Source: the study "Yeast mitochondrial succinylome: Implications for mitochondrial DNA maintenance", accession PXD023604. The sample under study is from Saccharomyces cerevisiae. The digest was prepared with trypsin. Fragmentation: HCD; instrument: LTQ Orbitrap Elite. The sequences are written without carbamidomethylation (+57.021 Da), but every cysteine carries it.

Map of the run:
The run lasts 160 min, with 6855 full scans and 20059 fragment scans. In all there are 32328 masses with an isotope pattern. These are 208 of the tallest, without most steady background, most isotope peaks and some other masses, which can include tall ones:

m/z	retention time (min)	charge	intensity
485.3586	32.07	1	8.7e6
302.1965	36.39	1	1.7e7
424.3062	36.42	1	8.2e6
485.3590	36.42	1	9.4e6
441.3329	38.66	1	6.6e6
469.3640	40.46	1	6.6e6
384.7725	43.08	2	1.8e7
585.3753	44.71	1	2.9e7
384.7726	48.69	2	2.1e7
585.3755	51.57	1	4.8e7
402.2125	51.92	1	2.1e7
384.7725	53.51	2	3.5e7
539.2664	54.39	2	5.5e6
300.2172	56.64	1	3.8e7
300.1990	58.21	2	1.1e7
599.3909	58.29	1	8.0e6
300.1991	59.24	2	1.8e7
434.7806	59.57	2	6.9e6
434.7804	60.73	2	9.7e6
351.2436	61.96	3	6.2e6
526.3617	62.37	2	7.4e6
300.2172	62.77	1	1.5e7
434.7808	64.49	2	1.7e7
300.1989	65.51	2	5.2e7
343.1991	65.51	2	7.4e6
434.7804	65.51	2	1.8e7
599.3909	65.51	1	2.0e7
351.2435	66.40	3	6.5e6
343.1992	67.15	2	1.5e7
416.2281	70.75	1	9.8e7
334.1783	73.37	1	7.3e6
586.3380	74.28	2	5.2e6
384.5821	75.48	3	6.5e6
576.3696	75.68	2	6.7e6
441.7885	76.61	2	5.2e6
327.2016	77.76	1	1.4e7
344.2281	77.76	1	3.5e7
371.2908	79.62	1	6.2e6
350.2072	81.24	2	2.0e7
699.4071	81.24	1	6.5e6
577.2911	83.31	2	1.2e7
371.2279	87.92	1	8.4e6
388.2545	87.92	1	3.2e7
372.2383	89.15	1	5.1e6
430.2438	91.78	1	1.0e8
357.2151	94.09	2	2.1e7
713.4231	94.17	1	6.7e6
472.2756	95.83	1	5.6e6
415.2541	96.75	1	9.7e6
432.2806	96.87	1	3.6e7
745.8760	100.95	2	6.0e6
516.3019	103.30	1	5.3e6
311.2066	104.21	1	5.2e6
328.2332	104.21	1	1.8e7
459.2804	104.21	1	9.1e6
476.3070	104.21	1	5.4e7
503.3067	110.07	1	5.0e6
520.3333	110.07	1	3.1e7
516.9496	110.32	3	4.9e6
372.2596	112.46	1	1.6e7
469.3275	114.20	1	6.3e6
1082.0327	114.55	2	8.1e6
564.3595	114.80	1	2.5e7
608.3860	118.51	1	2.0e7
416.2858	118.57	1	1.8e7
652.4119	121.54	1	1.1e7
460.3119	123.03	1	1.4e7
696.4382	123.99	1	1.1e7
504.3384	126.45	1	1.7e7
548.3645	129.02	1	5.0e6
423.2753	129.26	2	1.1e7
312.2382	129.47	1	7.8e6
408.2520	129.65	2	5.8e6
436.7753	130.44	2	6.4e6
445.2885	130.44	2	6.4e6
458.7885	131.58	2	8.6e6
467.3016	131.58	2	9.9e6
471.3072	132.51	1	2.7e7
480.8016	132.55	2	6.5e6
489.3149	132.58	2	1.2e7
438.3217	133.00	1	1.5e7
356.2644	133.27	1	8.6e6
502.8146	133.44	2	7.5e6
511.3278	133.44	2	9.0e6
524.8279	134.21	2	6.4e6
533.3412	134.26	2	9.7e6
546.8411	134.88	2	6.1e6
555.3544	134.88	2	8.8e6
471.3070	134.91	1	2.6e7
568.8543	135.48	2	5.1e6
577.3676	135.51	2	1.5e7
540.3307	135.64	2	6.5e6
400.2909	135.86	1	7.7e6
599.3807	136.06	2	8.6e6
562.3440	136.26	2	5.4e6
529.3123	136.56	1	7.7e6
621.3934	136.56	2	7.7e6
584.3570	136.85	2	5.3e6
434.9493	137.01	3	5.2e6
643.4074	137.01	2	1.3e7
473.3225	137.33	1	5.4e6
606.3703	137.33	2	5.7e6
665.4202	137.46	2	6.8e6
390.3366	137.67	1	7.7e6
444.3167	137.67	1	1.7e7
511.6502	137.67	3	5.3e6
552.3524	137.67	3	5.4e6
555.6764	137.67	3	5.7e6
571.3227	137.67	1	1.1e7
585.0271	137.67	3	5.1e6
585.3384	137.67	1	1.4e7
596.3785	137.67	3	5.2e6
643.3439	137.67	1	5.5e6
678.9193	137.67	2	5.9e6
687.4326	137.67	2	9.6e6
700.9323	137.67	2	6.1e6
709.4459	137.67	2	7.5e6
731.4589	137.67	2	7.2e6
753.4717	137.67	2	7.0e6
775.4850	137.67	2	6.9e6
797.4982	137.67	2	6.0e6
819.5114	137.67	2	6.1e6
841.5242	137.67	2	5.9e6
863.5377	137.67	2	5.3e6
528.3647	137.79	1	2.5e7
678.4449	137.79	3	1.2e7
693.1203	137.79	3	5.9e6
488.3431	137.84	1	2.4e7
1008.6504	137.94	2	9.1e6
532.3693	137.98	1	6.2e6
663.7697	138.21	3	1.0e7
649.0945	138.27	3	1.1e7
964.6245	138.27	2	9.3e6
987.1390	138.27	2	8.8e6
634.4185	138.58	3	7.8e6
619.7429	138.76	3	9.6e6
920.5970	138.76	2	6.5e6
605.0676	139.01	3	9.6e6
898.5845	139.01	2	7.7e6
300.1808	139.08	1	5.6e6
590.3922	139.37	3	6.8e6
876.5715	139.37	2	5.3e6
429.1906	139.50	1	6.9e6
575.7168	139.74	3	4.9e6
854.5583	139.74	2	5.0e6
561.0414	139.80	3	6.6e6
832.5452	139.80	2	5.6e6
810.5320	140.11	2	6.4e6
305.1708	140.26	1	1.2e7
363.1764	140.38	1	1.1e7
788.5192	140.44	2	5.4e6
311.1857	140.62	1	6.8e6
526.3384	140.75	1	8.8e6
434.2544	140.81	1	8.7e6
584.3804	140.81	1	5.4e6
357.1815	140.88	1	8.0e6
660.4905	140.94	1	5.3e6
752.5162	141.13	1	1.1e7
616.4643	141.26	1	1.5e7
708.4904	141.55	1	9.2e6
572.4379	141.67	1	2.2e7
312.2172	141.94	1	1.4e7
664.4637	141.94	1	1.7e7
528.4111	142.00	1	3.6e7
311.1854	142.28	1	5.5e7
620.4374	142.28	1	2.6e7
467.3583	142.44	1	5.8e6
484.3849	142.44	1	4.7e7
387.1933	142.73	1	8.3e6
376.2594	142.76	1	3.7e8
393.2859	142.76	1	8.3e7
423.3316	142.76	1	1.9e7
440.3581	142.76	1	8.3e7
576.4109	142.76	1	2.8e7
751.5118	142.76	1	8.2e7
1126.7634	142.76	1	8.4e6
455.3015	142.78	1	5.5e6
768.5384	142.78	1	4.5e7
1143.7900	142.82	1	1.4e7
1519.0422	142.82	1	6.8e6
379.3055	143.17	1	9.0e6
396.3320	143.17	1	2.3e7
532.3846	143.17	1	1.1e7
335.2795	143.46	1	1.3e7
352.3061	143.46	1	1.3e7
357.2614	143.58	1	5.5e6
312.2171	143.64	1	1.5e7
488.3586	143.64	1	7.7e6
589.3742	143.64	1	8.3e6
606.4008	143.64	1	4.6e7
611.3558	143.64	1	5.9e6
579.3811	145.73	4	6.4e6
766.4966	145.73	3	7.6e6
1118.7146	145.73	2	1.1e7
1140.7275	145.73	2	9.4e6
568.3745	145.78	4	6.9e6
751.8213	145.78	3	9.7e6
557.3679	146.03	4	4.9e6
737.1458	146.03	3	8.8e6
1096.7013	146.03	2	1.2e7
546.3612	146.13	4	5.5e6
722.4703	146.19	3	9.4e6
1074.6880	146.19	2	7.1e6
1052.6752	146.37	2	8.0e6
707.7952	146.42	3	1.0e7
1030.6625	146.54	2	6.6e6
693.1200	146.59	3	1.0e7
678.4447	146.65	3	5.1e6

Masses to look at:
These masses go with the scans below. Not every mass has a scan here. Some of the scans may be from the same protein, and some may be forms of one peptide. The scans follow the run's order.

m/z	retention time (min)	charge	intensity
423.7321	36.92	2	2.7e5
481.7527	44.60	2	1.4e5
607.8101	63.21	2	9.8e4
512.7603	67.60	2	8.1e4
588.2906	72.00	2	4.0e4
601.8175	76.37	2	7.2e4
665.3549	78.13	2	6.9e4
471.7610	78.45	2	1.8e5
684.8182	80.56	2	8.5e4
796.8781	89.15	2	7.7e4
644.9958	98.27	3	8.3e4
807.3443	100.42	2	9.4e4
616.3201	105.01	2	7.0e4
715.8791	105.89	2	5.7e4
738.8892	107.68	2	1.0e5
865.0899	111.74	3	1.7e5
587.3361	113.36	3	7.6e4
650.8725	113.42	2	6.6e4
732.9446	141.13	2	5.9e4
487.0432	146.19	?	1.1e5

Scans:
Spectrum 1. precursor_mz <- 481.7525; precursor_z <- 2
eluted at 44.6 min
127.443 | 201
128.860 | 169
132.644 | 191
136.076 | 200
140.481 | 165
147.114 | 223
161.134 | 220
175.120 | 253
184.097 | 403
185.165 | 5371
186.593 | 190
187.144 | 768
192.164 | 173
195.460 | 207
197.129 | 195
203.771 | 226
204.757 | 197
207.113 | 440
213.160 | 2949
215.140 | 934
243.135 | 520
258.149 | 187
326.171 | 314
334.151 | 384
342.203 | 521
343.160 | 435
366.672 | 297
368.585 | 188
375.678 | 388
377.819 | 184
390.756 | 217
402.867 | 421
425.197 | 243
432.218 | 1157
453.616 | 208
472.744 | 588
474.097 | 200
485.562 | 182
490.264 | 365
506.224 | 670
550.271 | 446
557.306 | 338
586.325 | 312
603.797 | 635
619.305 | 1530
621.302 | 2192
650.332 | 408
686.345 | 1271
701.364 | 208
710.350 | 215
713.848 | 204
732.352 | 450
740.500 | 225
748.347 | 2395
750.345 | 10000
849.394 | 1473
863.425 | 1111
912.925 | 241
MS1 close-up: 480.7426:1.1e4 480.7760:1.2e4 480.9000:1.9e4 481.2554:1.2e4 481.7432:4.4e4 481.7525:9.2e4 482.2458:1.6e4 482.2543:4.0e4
Peptide: VIEAM(ox)K(succ)R, highly likely, 95%
Peak identities: 175.120 -> y1 | 550.271 -> y3 | 621.302 -> y4 | 750.345 -> y5 | 375.678 -> y5++ | 863.425 -> y6 | 432.218 -> y6++ | 213.160 -> b2 | 342.203 -> b3 | 557.306 -> y4-CH4SO | 686.345 -> y5-CH4SO | 366.672 -> y5-H2O++ | 185.165 -> a2 | 472.744 -> parent-H2O++ | 215.140 -> internal-IE-CO | 243.135 -> internal-IE

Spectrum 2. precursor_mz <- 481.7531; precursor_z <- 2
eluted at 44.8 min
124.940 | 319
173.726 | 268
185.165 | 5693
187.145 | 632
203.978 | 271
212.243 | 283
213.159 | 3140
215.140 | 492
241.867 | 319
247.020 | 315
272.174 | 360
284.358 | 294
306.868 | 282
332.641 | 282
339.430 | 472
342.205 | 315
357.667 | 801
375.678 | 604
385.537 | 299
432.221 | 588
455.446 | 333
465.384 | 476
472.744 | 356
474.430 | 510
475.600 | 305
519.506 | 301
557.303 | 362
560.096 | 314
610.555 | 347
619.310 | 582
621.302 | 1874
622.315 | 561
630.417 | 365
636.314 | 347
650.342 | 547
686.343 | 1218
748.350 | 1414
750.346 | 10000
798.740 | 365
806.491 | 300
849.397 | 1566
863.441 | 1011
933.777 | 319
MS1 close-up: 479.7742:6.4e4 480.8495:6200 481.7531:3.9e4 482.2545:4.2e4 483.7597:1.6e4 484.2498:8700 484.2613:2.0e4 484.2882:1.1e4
The same precursor as scan 1 and at about the same time. Recurring here: scan 1's b2, b3, y4, y5, y5++, y6 and y6++.
Peptide: VIEAM(ox)K(succ)R, more likely than not, 80% or something unlisted, less likely, 20%
Peak identities: 621.302 -> y4 | 750.346 -> y5 | 375.678 -> y5++ | 863.441 -> y6 | 432.221 -> y6++ | 213.159 -> b2 | 342.205 -> b3 | 557.303 -> y4-CH4SO | 185.165 -> a2 | 472.744 -> parent-H2O++

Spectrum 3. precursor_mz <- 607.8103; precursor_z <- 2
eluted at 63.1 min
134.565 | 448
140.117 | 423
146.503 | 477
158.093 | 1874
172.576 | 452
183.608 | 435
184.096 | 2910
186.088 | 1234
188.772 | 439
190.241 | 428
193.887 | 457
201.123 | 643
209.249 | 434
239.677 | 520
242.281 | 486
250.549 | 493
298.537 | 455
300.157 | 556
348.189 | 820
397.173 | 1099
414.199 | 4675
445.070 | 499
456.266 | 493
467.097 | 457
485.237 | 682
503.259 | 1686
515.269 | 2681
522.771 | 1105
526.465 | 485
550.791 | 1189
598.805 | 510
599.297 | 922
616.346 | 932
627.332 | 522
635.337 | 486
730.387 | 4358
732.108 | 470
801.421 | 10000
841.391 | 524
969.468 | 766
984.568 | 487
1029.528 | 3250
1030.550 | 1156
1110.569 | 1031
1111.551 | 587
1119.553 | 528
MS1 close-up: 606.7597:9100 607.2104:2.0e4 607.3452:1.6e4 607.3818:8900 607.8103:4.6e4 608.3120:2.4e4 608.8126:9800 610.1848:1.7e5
Peptide: NAK(succ)ANLEQAR, almost certain, 99%
Peak identities: 503.259 -> y4 | 616.346 -> y5 | 730.387 -> y6 | 801.421 -> y7 | 1029.528 -> y8 | 515.269 -> y8++ | 550.791 -> y9++ | 186.088 -> b2 | 414.199 -> b3 | 485.237 -> b4 | 969.468 -> b8 | 300.157 -> y5-NH3++ | 397.173 -> b3-NH3 | 158.093 -> a2 | 598.805 -> parent-H2O++ | 599.297 -> parent-NH3++

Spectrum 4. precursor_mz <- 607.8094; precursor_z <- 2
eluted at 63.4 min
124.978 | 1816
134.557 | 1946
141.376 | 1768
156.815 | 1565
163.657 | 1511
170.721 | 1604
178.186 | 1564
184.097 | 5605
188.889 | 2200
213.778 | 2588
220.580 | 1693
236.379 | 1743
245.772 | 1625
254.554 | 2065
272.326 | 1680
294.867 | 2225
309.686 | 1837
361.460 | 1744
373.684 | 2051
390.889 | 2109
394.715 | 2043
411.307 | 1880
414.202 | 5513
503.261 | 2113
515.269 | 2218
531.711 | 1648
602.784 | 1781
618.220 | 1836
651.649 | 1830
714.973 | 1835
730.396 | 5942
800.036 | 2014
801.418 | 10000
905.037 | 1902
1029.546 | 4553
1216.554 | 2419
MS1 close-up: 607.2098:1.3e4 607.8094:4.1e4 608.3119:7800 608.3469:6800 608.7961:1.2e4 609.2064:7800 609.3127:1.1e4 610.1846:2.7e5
The same precursor as scan 3 and at about the same time. The peaks in common include scan 3's b3, y4, y6, y7, y8 and y8++.
Peptide: NAK(succ)ANLEQAR, highly likely, 90%
Peak identities: 503.261 -> y4 | 730.396 -> y6 | 801.418 -> y7 | 1029.546 -> y8 | 515.269 -> y8++ | 414.202 -> b3

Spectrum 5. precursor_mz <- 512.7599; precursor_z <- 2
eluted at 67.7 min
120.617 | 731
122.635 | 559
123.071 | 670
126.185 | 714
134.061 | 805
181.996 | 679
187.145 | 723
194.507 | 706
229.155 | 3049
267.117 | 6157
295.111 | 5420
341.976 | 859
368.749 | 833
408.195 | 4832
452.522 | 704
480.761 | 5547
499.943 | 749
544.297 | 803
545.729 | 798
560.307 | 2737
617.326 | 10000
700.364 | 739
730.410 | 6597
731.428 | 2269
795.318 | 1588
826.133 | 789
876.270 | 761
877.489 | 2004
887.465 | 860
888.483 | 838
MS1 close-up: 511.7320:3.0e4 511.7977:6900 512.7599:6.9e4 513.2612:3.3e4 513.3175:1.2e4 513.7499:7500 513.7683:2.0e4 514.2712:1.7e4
Peptide: M(ox)FLGPTGTGK, more likely than not, 80% or something unlisted, less likely, 20%
Peak identities: 560.307 -> y6 | 617.326 -> y7 | 730.410 -> y8 | 295.111 -> b2 | 408.195 -> b3 | 267.117 -> a2 | 480.761 -> parent-CH4SO++

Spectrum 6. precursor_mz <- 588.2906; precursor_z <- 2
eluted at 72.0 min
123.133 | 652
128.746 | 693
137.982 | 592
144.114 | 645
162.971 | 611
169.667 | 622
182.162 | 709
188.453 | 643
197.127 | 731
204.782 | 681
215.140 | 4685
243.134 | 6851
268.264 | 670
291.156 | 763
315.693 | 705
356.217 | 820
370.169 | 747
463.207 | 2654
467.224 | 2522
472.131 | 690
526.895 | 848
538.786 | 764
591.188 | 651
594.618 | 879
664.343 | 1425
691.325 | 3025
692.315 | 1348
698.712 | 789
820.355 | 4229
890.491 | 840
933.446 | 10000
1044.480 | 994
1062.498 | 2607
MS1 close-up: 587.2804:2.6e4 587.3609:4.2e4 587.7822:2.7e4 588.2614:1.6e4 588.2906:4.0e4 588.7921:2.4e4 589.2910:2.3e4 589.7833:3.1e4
Peptide: IELEK(succ)CQR, almost certain, 99%
Peak identities: 463.207 -> y3 | 691.325 -> y4 | 820.355 -> y5 | 933.446 -> y6 | 467.224 -> y6++ | 1062.498 -> y7 | 243.134 -> b2 | 356.217 -> b3 | 1044.480 -> y7-H2O | 215.140 -> a2

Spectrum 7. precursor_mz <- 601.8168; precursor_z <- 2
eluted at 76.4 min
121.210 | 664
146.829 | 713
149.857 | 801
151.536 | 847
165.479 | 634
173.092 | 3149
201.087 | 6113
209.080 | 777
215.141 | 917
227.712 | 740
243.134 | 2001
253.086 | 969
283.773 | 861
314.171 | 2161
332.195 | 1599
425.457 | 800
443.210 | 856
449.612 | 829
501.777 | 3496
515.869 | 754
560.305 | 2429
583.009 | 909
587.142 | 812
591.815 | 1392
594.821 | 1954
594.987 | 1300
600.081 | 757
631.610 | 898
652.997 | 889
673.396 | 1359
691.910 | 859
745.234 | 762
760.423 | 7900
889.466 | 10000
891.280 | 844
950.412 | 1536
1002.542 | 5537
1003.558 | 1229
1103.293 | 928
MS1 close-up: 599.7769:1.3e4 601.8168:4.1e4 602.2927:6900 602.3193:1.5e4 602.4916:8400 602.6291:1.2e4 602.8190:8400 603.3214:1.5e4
Peptide: AEIESIK(succ)NAK, highly likely, 85% or AEIESIKNAK(succ), less likely, 15%
Peak identities (first sequence): 332.195 -> y3 | 560.305 -> y4 | 673.396 -> y5 | 760.423 -> y6 | 889.466 -> y7 | 1002.542 -> y8 | 501.777 -> y8++ | 201.087 -> b2 | 314.171 -> b3 | 443.210 -> b4 | 173.092 -> a2 | 215.141 -> internal-EI-CO | 243.134 -> internal-EI

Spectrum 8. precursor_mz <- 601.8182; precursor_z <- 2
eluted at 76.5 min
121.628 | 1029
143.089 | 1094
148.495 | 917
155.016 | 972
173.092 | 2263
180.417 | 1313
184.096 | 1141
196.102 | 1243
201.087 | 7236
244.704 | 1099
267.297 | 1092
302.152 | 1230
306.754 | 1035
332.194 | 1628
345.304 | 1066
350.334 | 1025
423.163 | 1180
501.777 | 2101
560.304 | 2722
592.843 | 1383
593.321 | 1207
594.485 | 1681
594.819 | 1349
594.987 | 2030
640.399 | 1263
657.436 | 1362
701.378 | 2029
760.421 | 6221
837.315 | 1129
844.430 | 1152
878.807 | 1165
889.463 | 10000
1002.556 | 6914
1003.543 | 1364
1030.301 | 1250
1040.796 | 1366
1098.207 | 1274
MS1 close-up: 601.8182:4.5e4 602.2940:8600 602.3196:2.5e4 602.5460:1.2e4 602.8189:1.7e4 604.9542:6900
The same precursor as scan 7 and at about the same time. The peaks in common include that scan's b2, y3, y4, y6, y7, y8 and y8++.
Peptide: AEIESIK(succ)NAK, more likely than not, 80% or AEIESIKNAK(succ), less likely, 20%
Peak identities (first sequence): 332.194 -> y3 | 560.304 -> y4 | 760.421 -> y6 | 889.463 -> y7 | 1002.556 -> y8 | 501.777 -> y8++ | 201.087 -> b2 | 173.092 -> a2

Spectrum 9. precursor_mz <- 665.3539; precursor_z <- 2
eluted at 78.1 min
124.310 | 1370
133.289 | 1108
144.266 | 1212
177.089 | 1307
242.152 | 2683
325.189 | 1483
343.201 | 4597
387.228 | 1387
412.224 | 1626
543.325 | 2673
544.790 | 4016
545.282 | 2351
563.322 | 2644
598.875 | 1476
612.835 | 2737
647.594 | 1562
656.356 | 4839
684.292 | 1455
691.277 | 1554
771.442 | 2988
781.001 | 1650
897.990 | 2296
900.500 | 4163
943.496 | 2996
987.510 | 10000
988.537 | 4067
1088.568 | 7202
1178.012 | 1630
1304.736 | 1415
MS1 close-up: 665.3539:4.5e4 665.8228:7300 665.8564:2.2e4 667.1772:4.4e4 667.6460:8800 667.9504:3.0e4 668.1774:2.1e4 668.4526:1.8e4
Peptide: AGLTSEK(succ)RPIAS, highly likely, 90%
Peak identities: 177.089 -> y2 | 387.228 -> y4 | 543.325 -> y5 | 771.442 -> y6 | 900.500 -> y7 | 987.510 -> y8 | 1088.568 -> y9 | 544.790 -> y9++ | 242.152 -> b3 | 343.201 -> b4 | 943.496 -> b8 | 612.835 -> b11++ | 325.189 -> b4-H2O | 412.224 -> b5-H2O | 656.356 -> parent-H2O++

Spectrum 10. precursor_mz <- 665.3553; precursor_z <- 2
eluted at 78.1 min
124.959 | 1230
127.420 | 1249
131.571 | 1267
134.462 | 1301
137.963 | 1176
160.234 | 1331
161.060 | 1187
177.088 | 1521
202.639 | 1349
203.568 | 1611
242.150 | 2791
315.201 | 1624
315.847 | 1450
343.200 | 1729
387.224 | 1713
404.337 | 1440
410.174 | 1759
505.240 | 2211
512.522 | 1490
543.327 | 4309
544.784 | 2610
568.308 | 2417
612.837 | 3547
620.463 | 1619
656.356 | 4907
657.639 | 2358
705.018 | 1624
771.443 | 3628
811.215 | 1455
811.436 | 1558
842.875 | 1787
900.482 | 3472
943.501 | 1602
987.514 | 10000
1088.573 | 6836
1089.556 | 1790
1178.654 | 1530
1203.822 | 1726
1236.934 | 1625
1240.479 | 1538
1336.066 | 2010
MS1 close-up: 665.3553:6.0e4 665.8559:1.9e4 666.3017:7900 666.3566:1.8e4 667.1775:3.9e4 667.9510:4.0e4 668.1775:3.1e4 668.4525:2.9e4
Same precursor as scan 9 and at about the same time. Recurring here: scan 9's y2, y4, y5, y6, y7, y8, y9 and y9++.
Peptide: AGLTSEK(succ)RPIAS, highly likely, 90%
Peak identities: 177.088 -> y2 | 387.224 -> y4 | 543.327 -> y5 | 771.443 -> y6 | 900.482 -> y7 | 987.514 -> y8 | 1088.573 -> y9 | 544.784 -> y9++ | 242.150 -> b3 | 343.200 -> b4 | 943.501 -> b8 | 612.837 -> b11++ | 568.308 -> b10-H2O++ | 315.201 -> a4 | 656.356 -> parent-H2O++

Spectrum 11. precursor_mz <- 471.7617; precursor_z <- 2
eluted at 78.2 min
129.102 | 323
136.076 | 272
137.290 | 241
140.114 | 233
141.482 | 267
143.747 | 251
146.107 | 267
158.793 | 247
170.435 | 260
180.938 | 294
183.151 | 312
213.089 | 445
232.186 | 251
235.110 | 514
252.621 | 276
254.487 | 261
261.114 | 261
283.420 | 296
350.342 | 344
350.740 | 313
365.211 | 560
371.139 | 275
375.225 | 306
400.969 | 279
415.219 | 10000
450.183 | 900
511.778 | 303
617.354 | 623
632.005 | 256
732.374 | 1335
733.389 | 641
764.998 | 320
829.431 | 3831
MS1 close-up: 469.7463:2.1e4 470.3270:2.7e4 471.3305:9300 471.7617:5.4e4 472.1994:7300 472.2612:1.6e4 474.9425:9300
Peptide: IPDLEK(succ)K, highly likely, 85% or IPDLEKK(succ), less likely, 10%
Peak identities (first sequence): 375.225 -> y2 | 617.354 -> y4 | 732.374 -> y5 | 829.431 -> y6 | 415.219 -> y6++ | 129.102 -> y1-H2O | 183.151 -> a2 | 213.089 -> internal-PD

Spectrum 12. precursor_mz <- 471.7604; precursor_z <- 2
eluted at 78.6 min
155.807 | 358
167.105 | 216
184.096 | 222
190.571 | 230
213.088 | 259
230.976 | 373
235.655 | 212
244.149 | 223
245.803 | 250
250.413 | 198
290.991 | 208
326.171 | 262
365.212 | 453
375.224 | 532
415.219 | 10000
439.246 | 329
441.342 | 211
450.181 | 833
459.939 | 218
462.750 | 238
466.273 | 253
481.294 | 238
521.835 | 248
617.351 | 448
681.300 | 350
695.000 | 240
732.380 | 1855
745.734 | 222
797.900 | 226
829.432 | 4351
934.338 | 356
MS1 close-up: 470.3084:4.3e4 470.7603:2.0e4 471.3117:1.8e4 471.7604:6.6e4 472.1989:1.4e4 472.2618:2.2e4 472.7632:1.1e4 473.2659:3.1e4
Same precursor as scan 11 and at about the same time. Shared peaks include scan 11's y2, y4, y5, y6 and y6++.
Peptide: IPDLEK(succ)K, more likely than not, 65% or IPDLEKK(succ), less likely, 30%
Peak identities (first sequence): 375.224 -> y2 | 617.351 -> y4 | 732.380 -> y5 | 829.432 -> y6 | 415.219 -> y6++ | 326.171 -> b3 | 213.088 -> internal-PD

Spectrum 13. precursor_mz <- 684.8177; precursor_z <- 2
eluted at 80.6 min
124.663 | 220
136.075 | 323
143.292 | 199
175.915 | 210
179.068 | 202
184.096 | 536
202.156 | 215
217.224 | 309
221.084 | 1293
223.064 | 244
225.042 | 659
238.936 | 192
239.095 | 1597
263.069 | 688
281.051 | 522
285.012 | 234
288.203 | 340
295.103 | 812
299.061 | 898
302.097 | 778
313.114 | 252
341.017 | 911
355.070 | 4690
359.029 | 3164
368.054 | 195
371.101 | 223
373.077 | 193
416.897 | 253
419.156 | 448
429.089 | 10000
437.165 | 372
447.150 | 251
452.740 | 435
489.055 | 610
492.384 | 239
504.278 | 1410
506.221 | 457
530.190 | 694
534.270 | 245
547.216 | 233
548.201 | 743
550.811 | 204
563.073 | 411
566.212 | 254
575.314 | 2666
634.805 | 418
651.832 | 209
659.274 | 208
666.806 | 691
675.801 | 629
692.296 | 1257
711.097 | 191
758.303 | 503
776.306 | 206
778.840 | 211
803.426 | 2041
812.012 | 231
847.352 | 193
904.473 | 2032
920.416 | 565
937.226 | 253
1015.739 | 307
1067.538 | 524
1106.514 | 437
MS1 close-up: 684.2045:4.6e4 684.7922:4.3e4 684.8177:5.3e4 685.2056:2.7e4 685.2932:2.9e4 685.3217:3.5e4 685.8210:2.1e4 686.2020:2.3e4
Peptide: EGDYTK(succ)ASELR, almost certain, 99%
Peak identities: 288.203 -> y2 | 504.278 -> y4 | 575.314 -> y5 | 803.426 -> y6 | 904.473 -> y7 | 452.740 -> y7++ | 1067.538 -> y8 | 534.270 -> y8++ | 302.097 -> b3 | 566.212 -> b5 | 447.150 -> b4-H2O | 548.201 -> b5-H2O | 776.306 -> b6-H2O | 847.352 -> b7-H2O | 437.165 -> internal-GDYT | 136.075 -> imm Y

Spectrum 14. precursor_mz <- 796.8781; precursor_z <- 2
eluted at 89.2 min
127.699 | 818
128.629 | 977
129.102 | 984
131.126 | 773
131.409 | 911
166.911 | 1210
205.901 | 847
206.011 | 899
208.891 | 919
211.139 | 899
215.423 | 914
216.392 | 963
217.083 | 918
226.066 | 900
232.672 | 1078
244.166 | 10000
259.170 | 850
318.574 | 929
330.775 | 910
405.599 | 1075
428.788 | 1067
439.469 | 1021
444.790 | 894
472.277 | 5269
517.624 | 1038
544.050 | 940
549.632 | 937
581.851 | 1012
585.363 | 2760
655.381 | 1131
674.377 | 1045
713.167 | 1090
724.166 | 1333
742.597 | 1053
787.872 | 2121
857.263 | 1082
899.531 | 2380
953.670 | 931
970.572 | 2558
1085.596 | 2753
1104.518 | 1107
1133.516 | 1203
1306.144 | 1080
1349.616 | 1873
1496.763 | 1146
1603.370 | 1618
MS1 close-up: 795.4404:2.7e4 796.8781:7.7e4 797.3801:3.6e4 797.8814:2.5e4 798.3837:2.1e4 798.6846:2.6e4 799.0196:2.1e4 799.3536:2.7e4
Peptide: TDGSM(ox)DASNILK(succ)PK, almost certain, 99%
Peak identities: 244.166 -> y2 | 472.277 -> y3 | 585.363 -> y4 | 899.531 -> y7 | 970.572 -> y8 | 1085.596 -> y9 | 217.083 -> b2 | 1349.616 -> b12 | 129.102 -> y1-H2O | 787.872 -> parent-H2O++

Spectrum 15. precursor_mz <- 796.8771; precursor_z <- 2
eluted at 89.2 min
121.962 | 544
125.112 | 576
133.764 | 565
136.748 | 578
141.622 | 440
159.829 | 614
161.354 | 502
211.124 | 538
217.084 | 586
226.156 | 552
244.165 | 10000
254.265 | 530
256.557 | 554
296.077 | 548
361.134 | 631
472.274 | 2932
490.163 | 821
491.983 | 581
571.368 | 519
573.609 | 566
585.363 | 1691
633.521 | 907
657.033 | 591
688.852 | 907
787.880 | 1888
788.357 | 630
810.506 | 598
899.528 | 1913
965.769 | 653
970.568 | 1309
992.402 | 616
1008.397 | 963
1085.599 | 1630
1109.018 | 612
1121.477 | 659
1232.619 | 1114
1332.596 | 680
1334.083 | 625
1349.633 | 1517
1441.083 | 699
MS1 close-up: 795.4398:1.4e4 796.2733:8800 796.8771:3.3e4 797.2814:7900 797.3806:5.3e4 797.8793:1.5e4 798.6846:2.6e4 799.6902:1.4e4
The same precursor as scan 14 and at about the same time. Shared peaks include that scan's b2, y2, y3, y4, y7, y8 and y9.
Peptide: TDGSM(ox)DASNILK(succ)PK, almost certain, 99%
Peak identities: 244.165 -> y2 | 472.274 -> y3 | 585.363 -> y4 | 899.528 -> y7 | 970.568 -> y8 | 1085.599 -> y9 | 1232.619 -> y10 | 688.852 -> y12++ | 217.084 -> b2 | 361.134 -> b4 | 1008.397 -> b10 | 1121.477 -> b11 | 226.156 -> y2-H2O | 490.163 -> b5-H2O | 787.880 -> parent-H2O++ | 788.357 -> parent-NH3++

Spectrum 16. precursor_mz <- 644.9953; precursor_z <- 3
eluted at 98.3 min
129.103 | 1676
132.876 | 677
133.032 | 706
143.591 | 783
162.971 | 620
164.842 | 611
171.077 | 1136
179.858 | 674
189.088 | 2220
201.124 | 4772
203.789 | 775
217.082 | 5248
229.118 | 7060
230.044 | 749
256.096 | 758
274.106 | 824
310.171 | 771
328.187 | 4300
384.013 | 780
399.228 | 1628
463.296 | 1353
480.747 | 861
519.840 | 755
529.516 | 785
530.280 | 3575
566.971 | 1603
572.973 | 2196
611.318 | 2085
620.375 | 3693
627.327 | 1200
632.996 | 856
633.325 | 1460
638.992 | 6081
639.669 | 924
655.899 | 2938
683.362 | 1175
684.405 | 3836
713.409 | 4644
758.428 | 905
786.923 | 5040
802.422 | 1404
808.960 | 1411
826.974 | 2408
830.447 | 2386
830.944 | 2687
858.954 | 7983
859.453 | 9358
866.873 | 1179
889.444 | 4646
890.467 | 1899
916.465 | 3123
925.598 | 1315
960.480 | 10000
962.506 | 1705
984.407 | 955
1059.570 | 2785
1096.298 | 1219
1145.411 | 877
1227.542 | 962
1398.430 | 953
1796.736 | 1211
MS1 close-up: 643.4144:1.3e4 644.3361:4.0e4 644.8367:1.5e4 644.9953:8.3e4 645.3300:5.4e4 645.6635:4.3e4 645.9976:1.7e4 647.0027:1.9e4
Against scan 15, this peptide measures about 340.22 Da heavier. The peaks in common include scan 15's b2. Shifted by that mass, divided by the ion's charge: scan 15's y4 to 925.598 (y7 here), y12++ to 858.954 (y15++ here).
Peptide: TDGSM(ox)DASNILKPK(succ)LAR, almost certain, 98%
Peak identities: 684.405 -> y5 | 925.598 -> y7 | 463.296 -> y7++ | 519.840 -> y8++ | 620.375 -> y10++ | 655.899 -> y11++ | 713.409 -> y12++ | 786.923 -> y13++ | 830.447 -> y14++ | 858.954 -> y15++ | 572.973 -> y15+++ | 916.465 -> y16++ | 611.318 -> y16+++ | 217.082 -> b2 | 274.106 -> b3 | 256.096 -> b3-H2O | 189.088 -> a2 | 638.992 -> parent-H2O+++ | 830.944 -> y14++ isotope | 859.453 -> y15++ isotope

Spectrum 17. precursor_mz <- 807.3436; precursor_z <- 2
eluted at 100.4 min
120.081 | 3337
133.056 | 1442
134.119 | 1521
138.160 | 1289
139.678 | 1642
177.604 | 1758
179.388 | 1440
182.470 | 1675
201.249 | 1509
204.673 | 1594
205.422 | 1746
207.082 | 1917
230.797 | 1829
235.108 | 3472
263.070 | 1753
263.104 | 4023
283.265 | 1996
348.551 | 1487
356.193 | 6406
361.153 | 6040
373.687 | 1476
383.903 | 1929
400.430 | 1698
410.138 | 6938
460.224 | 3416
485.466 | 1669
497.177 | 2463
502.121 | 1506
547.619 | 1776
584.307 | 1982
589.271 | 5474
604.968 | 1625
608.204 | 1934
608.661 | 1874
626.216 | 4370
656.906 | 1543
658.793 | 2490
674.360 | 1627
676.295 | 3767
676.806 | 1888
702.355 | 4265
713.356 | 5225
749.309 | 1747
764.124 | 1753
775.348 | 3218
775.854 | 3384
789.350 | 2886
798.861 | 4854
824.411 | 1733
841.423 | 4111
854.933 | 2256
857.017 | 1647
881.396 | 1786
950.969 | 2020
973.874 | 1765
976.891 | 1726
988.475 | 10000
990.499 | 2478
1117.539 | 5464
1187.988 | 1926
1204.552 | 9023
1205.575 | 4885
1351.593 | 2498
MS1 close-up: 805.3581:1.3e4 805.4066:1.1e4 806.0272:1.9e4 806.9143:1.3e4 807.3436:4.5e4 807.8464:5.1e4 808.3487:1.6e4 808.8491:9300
Peptide: FDM(ox)SEFQEK(succ)HTV, highly likely, 90%
Peak identities: 356.193 -> y3 | 584.307 -> y4 | 713.356 -> y5 | 988.475 -> y7 | 1204.552 -> y9 | 1351.593 -> y10 | 676.295 -> y10++ | 263.104 -> b2 | 410.138 -> b3 | 497.177 -> b4 | 626.216 -> b5 | 608.204 -> b5-H2O | 235.108 -> a2 | 775.348 -> parent-CH4SO++ | 120.081 -> imm F | 775.854 -> parent-CH4SO++ isotope

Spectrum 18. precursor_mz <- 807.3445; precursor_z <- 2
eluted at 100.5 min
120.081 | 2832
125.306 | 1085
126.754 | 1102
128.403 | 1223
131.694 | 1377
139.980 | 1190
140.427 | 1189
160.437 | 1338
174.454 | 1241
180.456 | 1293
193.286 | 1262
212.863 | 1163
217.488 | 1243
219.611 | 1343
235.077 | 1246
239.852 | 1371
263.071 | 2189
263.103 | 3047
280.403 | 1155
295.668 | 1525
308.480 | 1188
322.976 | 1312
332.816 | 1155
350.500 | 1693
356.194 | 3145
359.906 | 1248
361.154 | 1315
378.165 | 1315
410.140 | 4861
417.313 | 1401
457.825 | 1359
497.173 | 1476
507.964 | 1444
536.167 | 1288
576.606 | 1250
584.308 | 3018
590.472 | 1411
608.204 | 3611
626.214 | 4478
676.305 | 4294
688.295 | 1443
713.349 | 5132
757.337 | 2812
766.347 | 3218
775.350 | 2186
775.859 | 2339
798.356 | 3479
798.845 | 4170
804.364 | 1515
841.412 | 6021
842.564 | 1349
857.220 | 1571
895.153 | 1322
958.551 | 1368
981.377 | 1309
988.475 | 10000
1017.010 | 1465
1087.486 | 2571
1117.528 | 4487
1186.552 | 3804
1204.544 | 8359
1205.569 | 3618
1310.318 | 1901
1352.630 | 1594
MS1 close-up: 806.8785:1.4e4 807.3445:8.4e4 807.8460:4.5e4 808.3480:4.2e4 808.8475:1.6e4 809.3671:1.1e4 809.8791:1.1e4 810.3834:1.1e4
The same precursor as scan 17 and at about the same time. Recurring here: that scan's b4, b5, y3, y4, y5, y7, y9 and y10++.
Peptide: FDM(ox)SEFQEK(succ)HTV, highly likely, 90%
Peak identities: 356.194 -> y3 | 584.308 -> y4 | 713.349 -> y5 | 841.412 -> y6 | 988.475 -> y7 | 1117.528 -> y8 | 1204.544 -> y9 | 676.305 -> y10++ | 263.103 -> b2 | 410.140 -> b3 | 497.173 -> b4 | 626.214 -> b5 | 1186.552 -> y9-H2O | 608.204 -> b5-H2O | 775.350 -> parent-CH4SO++ | 798.845 -> parent-NH3++ | 235.077 -> internal-M(ox)S | 263.071 -> internal-DM(ox) | 120.081 -> imm F | 775.859 -> parent-CH4SO++ isotope

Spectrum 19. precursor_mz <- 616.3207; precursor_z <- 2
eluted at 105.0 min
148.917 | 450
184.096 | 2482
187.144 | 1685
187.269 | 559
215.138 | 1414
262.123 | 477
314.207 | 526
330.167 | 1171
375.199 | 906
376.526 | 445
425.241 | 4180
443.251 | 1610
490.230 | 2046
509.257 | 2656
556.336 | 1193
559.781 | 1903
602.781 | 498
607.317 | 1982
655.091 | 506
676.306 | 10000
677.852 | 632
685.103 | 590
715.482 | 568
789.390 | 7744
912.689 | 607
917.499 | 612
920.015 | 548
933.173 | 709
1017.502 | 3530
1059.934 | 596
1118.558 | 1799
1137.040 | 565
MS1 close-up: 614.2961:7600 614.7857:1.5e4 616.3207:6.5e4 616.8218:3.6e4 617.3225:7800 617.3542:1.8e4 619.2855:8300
Peptide: LTK(succ)IWDAER, almost certain, 99%
Peak identities: 375.199 -> y3 | 490.230 -> y4 | 676.306 -> y5 | 789.390 -> y6 | 1017.502 -> y7 | 509.257 -> y7++ | 1118.558 -> y8 | 559.781 -> y8++ | 215.138 -> b2 | 443.251 -> b3 | 556.336 -> b4 | 425.241 -> b3-H2O | 187.144 -> a2 | 607.317 -> parent-H2O++ | 330.167 -> internal-TK(succ)

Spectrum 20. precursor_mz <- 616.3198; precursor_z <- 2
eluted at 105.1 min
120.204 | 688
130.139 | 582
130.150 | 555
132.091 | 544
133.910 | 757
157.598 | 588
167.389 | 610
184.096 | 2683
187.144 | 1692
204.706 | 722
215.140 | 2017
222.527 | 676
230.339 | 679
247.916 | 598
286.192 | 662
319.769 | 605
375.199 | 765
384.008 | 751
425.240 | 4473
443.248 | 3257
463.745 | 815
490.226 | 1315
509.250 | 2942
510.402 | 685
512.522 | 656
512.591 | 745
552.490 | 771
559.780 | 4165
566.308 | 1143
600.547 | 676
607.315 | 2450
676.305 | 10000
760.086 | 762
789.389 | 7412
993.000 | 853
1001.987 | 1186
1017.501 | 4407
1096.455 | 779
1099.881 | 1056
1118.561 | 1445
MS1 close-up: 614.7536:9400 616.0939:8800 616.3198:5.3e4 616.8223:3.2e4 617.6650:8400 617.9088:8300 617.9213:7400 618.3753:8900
Same precursor as scan 19 and at about the same time. Recurring here: scan 19's y3, y4, y5, y6, y7, y7++, y8 and y8++.
Peptide: LTK(succ)IWDAER, almost certain, 99%
Peak identities: 375.199 -> y3 | 490.226 -> y4 | 676.305 -> y5 | 789.389 -> y6 | 1017.501 -> y7 | 509.250 -> y7++ | 1118.561 -> y8 | 559.780 -> y8++ | 215.140 -> b2 | 443.248 -> b3 | 425.240 -> b3-H2O | 187.144 -> a2 | 607.315 -> parent-H2O++

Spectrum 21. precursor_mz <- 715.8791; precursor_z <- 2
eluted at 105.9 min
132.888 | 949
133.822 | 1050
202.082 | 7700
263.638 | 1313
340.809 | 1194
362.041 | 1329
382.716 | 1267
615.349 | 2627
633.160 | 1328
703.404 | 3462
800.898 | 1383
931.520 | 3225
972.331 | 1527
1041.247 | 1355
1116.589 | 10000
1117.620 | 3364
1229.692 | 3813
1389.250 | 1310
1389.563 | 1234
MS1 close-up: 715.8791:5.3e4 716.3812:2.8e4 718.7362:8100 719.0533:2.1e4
Peptide: SNIGQDILLNDTK, highly likely, 85% or something unlisted, less likely, 15%
Peak identities: 703.404 -> y6 | 931.520 -> y8 | 1116.589 -> y10 | 1229.692 -> y11 | 615.349 -> y11++ | 202.082 -> b2

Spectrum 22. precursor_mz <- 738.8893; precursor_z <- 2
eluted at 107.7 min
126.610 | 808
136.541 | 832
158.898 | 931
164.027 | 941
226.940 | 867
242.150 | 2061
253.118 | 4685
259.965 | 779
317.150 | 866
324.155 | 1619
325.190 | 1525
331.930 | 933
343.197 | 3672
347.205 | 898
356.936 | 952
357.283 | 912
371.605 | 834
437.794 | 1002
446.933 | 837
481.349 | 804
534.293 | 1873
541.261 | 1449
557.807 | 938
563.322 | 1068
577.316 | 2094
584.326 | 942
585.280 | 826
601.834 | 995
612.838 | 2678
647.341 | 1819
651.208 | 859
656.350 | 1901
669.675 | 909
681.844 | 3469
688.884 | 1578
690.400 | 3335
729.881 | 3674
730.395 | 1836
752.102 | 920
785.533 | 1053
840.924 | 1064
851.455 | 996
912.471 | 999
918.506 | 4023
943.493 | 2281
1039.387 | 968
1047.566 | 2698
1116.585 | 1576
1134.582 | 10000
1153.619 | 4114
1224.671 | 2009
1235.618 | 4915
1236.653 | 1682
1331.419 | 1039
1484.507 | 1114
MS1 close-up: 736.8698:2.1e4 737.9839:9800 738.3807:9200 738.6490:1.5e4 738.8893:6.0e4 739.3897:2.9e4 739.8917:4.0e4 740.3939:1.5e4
Against scan 10, this peptide measures about 147.07 Da heavier. Recurring here: scan 10's b3, b4, b8 and b11++. Shifted by that mass: scan 10's y2 to 324.155 (y3 here), y4 to 534.293 (y5 here), y5 to 690.400 (y6 here), y6 to 918.506 (y7 here), y7 to 1047.566 (y8 here).
Peptide: AGLTSEK(succ)RPIASF, highly likely, 90%
Peak identities: 253.118 -> y2 | 324.155 -> y3 | 534.293 -> y5 | 690.400 -> y6 | 918.506 -> y7 | 1047.566 -> y8 | 1134.582 -> y9 | 1235.618 -> y10 | 242.150 -> b3 | 343.197 -> b4 | 943.493 -> b8 | 1153.619 -> b10 | 577.316 -> b10++ | 1224.671 -> b11 | 612.838 -> b11++ | 656.350 -> b12++ | 1116.585 -> y9-H2O | 325.190 -> b4-H2O | 541.261 -> b6-H2O | 647.341 -> b12-H2O++ | 729.881 -> parent-H2O++

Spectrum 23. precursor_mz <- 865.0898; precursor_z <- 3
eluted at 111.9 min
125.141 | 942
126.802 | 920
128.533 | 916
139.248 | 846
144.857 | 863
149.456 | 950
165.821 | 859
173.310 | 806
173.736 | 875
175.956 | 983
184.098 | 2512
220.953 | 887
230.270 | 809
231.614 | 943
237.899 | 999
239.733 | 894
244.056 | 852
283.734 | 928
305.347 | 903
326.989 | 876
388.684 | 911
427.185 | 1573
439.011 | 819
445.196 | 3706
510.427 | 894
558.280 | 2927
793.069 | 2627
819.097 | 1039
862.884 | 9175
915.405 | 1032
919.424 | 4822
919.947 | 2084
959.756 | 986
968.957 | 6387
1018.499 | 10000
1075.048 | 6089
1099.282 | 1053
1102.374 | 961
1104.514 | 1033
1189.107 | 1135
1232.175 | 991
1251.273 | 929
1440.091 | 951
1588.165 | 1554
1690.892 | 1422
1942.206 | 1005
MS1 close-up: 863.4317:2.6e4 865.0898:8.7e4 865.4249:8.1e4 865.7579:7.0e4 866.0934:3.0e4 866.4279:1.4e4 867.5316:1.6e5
Peptide: DTK(succ)LVVLPNHEEGEVVEEEAEK, highly likely, 90%
Peak identities: 862.884 -> y15++ | 919.424 -> y16++ | 968.957 -> y17++ | 1018.499 -> y18++ | 1075.048 -> y19++ | 1189.107 -> y20++ | 793.069 -> y20+++ | 445.196 -> b3 | 558.280 -> b4 | 427.185 -> b3-H2O

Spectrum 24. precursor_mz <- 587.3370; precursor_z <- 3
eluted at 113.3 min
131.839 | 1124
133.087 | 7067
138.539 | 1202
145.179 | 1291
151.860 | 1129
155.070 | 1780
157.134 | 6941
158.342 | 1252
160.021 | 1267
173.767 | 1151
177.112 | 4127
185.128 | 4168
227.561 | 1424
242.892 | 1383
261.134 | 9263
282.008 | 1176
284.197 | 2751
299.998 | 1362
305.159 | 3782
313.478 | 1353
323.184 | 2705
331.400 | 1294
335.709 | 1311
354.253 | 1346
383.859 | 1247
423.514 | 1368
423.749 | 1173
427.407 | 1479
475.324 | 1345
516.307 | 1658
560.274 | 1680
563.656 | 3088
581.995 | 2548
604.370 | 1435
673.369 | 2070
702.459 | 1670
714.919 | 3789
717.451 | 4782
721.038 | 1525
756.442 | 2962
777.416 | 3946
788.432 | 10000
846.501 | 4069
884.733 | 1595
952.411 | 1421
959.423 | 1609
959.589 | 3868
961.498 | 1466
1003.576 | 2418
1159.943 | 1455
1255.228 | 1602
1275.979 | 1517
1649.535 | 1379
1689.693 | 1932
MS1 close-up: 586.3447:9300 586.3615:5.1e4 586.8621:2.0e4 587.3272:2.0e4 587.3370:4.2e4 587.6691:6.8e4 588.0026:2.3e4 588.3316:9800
Peptide: AIM(ox)K(succ)IQIELESLKK, almost certain, 99%
Peak identities: 475.324 -> y4 | 604.370 -> y5 | 717.451 -> y6 | 846.501 -> y7 | 423.749 -> y7++ | 959.589 -> y8 | 714.919 -> y11++ | 788.432 -> y12++ | 563.656 -> y13+++ | 185.128 -> b2 | 560.274 -> b4 | 673.369 -> b5 | 756.442 -> y12-CH4SO++ | 157.134 -> a2

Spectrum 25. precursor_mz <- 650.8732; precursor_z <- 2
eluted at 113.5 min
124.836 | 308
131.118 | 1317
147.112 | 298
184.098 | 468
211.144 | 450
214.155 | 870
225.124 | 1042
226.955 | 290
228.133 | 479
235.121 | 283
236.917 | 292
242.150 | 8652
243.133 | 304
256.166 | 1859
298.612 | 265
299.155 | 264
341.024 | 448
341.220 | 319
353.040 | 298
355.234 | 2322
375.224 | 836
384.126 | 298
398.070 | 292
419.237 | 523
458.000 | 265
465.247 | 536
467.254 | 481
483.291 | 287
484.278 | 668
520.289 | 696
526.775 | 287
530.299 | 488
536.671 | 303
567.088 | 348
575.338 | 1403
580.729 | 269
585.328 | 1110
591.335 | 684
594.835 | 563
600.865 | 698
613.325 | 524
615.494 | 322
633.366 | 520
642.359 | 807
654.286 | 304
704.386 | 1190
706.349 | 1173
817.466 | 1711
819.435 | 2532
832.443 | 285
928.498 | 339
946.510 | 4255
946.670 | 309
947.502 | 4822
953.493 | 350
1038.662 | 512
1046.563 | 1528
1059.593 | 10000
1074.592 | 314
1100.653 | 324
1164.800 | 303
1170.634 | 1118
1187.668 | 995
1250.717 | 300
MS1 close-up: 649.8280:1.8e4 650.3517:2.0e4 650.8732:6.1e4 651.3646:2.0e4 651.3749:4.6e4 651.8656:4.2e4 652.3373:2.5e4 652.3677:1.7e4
Peptide: IQIELESLK(succ)K, highly likely, 90% or IQIELESLKK(succ), less likely, 10%
Peak identities (first sequence): 147.112 -> y1 | 375.224 -> y2 | 575.338 -> y4 | 704.386 -> y5 | 817.466 -> y6 | 946.510 -> y7 | 1059.593 -> y8 | 530.299 -> y8++ | 242.150 -> b2 | 355.234 -> b3 | 484.278 -> b4 | 928.498 -> y7-H2O | 465.247 -> y7-NH3++ | 1170.634 -> y9-NH3 | 585.328 -> y9-H2O++ | 225.124 -> b2-NH3 | 467.254 -> b4-NH3 | 214.155 -> a2 | 642.359 -> parent-NH3++ | 243.133 -> internal-IE

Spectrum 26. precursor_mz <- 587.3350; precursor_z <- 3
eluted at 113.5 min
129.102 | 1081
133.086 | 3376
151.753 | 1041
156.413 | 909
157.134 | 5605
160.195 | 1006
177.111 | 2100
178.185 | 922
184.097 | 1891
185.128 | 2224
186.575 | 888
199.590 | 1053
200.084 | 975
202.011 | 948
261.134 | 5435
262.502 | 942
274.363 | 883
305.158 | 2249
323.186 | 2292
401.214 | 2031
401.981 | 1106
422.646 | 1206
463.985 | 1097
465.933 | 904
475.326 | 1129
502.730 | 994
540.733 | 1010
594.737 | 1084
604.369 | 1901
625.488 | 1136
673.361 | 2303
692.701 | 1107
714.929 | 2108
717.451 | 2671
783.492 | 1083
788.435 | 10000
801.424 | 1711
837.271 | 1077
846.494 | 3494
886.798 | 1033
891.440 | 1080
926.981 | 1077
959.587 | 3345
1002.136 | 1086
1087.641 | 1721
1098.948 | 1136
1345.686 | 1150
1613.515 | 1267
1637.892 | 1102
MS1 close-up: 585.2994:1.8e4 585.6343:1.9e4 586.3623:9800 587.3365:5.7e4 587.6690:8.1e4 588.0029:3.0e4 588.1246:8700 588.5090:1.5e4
Same precursor as scan 24 and at about the same time. The peaks in common include that scan's b5, y4, y5, y6, y7, y8, y11++ and y12++.
Peptide: AIM(ox)K(succ)IQIELESLKK, almost certain, 99%
Peak identities: 475.326 -> y4 | 604.369 -> y5 | 717.451 -> y6 | 846.494 -> y7 | 959.587 -> y8 | 1087.641 -> y9 | 714.929 -> y11++ | 788.435 -> y12++ | 185.128 -> b2 | 673.361 -> b5 | 801.424 -> b6 | 401.214 -> b6++ | 129.102 -> y1-H2O | 157.134 -> a2

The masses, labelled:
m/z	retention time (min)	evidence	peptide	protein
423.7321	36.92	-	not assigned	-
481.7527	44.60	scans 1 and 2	VIEAM(ox)K(succ)R	HSP78
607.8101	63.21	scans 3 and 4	NAK(succ)ANLEQAR	HSP78
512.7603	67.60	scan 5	M(ox)FLGPTGTGK (uncertain)	HSP78, if the peptide is right
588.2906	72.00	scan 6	IELEK(succ)CQR	HSP78
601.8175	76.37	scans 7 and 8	AEIESIK(succ)NAK (site uncertain)	HSP78
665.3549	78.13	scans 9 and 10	AGLTSEK(succ)RPIAS	HSP78
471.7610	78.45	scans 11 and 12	IPDLEK(succ)K (site uncertain)	HSP78
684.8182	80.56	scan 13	EGDYTK(succ)ASELR	HSP78
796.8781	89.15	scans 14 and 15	TDGSM(ox)DASNILK(succ)PK	HSP78
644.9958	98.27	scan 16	TDGSM(ox)DASNILKPK(succ)LAR	HSP78
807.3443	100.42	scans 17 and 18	FDM(ox)SEFQEK(succ)HTV	HSP78
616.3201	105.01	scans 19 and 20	LTK(succ)IWDAER	HSP78
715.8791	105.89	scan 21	SNIGQDILLNDTK	HSP78
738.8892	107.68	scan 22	AGLTSEK(succ)RPIASF	HSP78
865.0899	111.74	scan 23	DTK(succ)LVVLPNHEEGEVVEEEAEK	HSP78
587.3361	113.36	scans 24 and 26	AIM(ox)K(succ)IQIELESLKK	HSP78
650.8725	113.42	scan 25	IQIELESLK(succ)K (site uncertain)	HSP78
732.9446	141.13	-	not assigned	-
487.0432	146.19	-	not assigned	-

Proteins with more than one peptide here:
- Scans 1, 3, 4, 6, 7, 8, 9, 10, 11, 12, 13, 14, 15, 16, 17, 18, 19, 20, 21, 22, 23, 24, 25 and 26: 16 peptides of Heat shock protein 78, mitochondrial (HSP78, P33416). These scans cover residues 226-242, 353-366, 393-437, 441-447, 525-537, 568-579, 654-666, 681-687 and 790-811 of its 811 residues. Scans 2 and 5 may belong here too.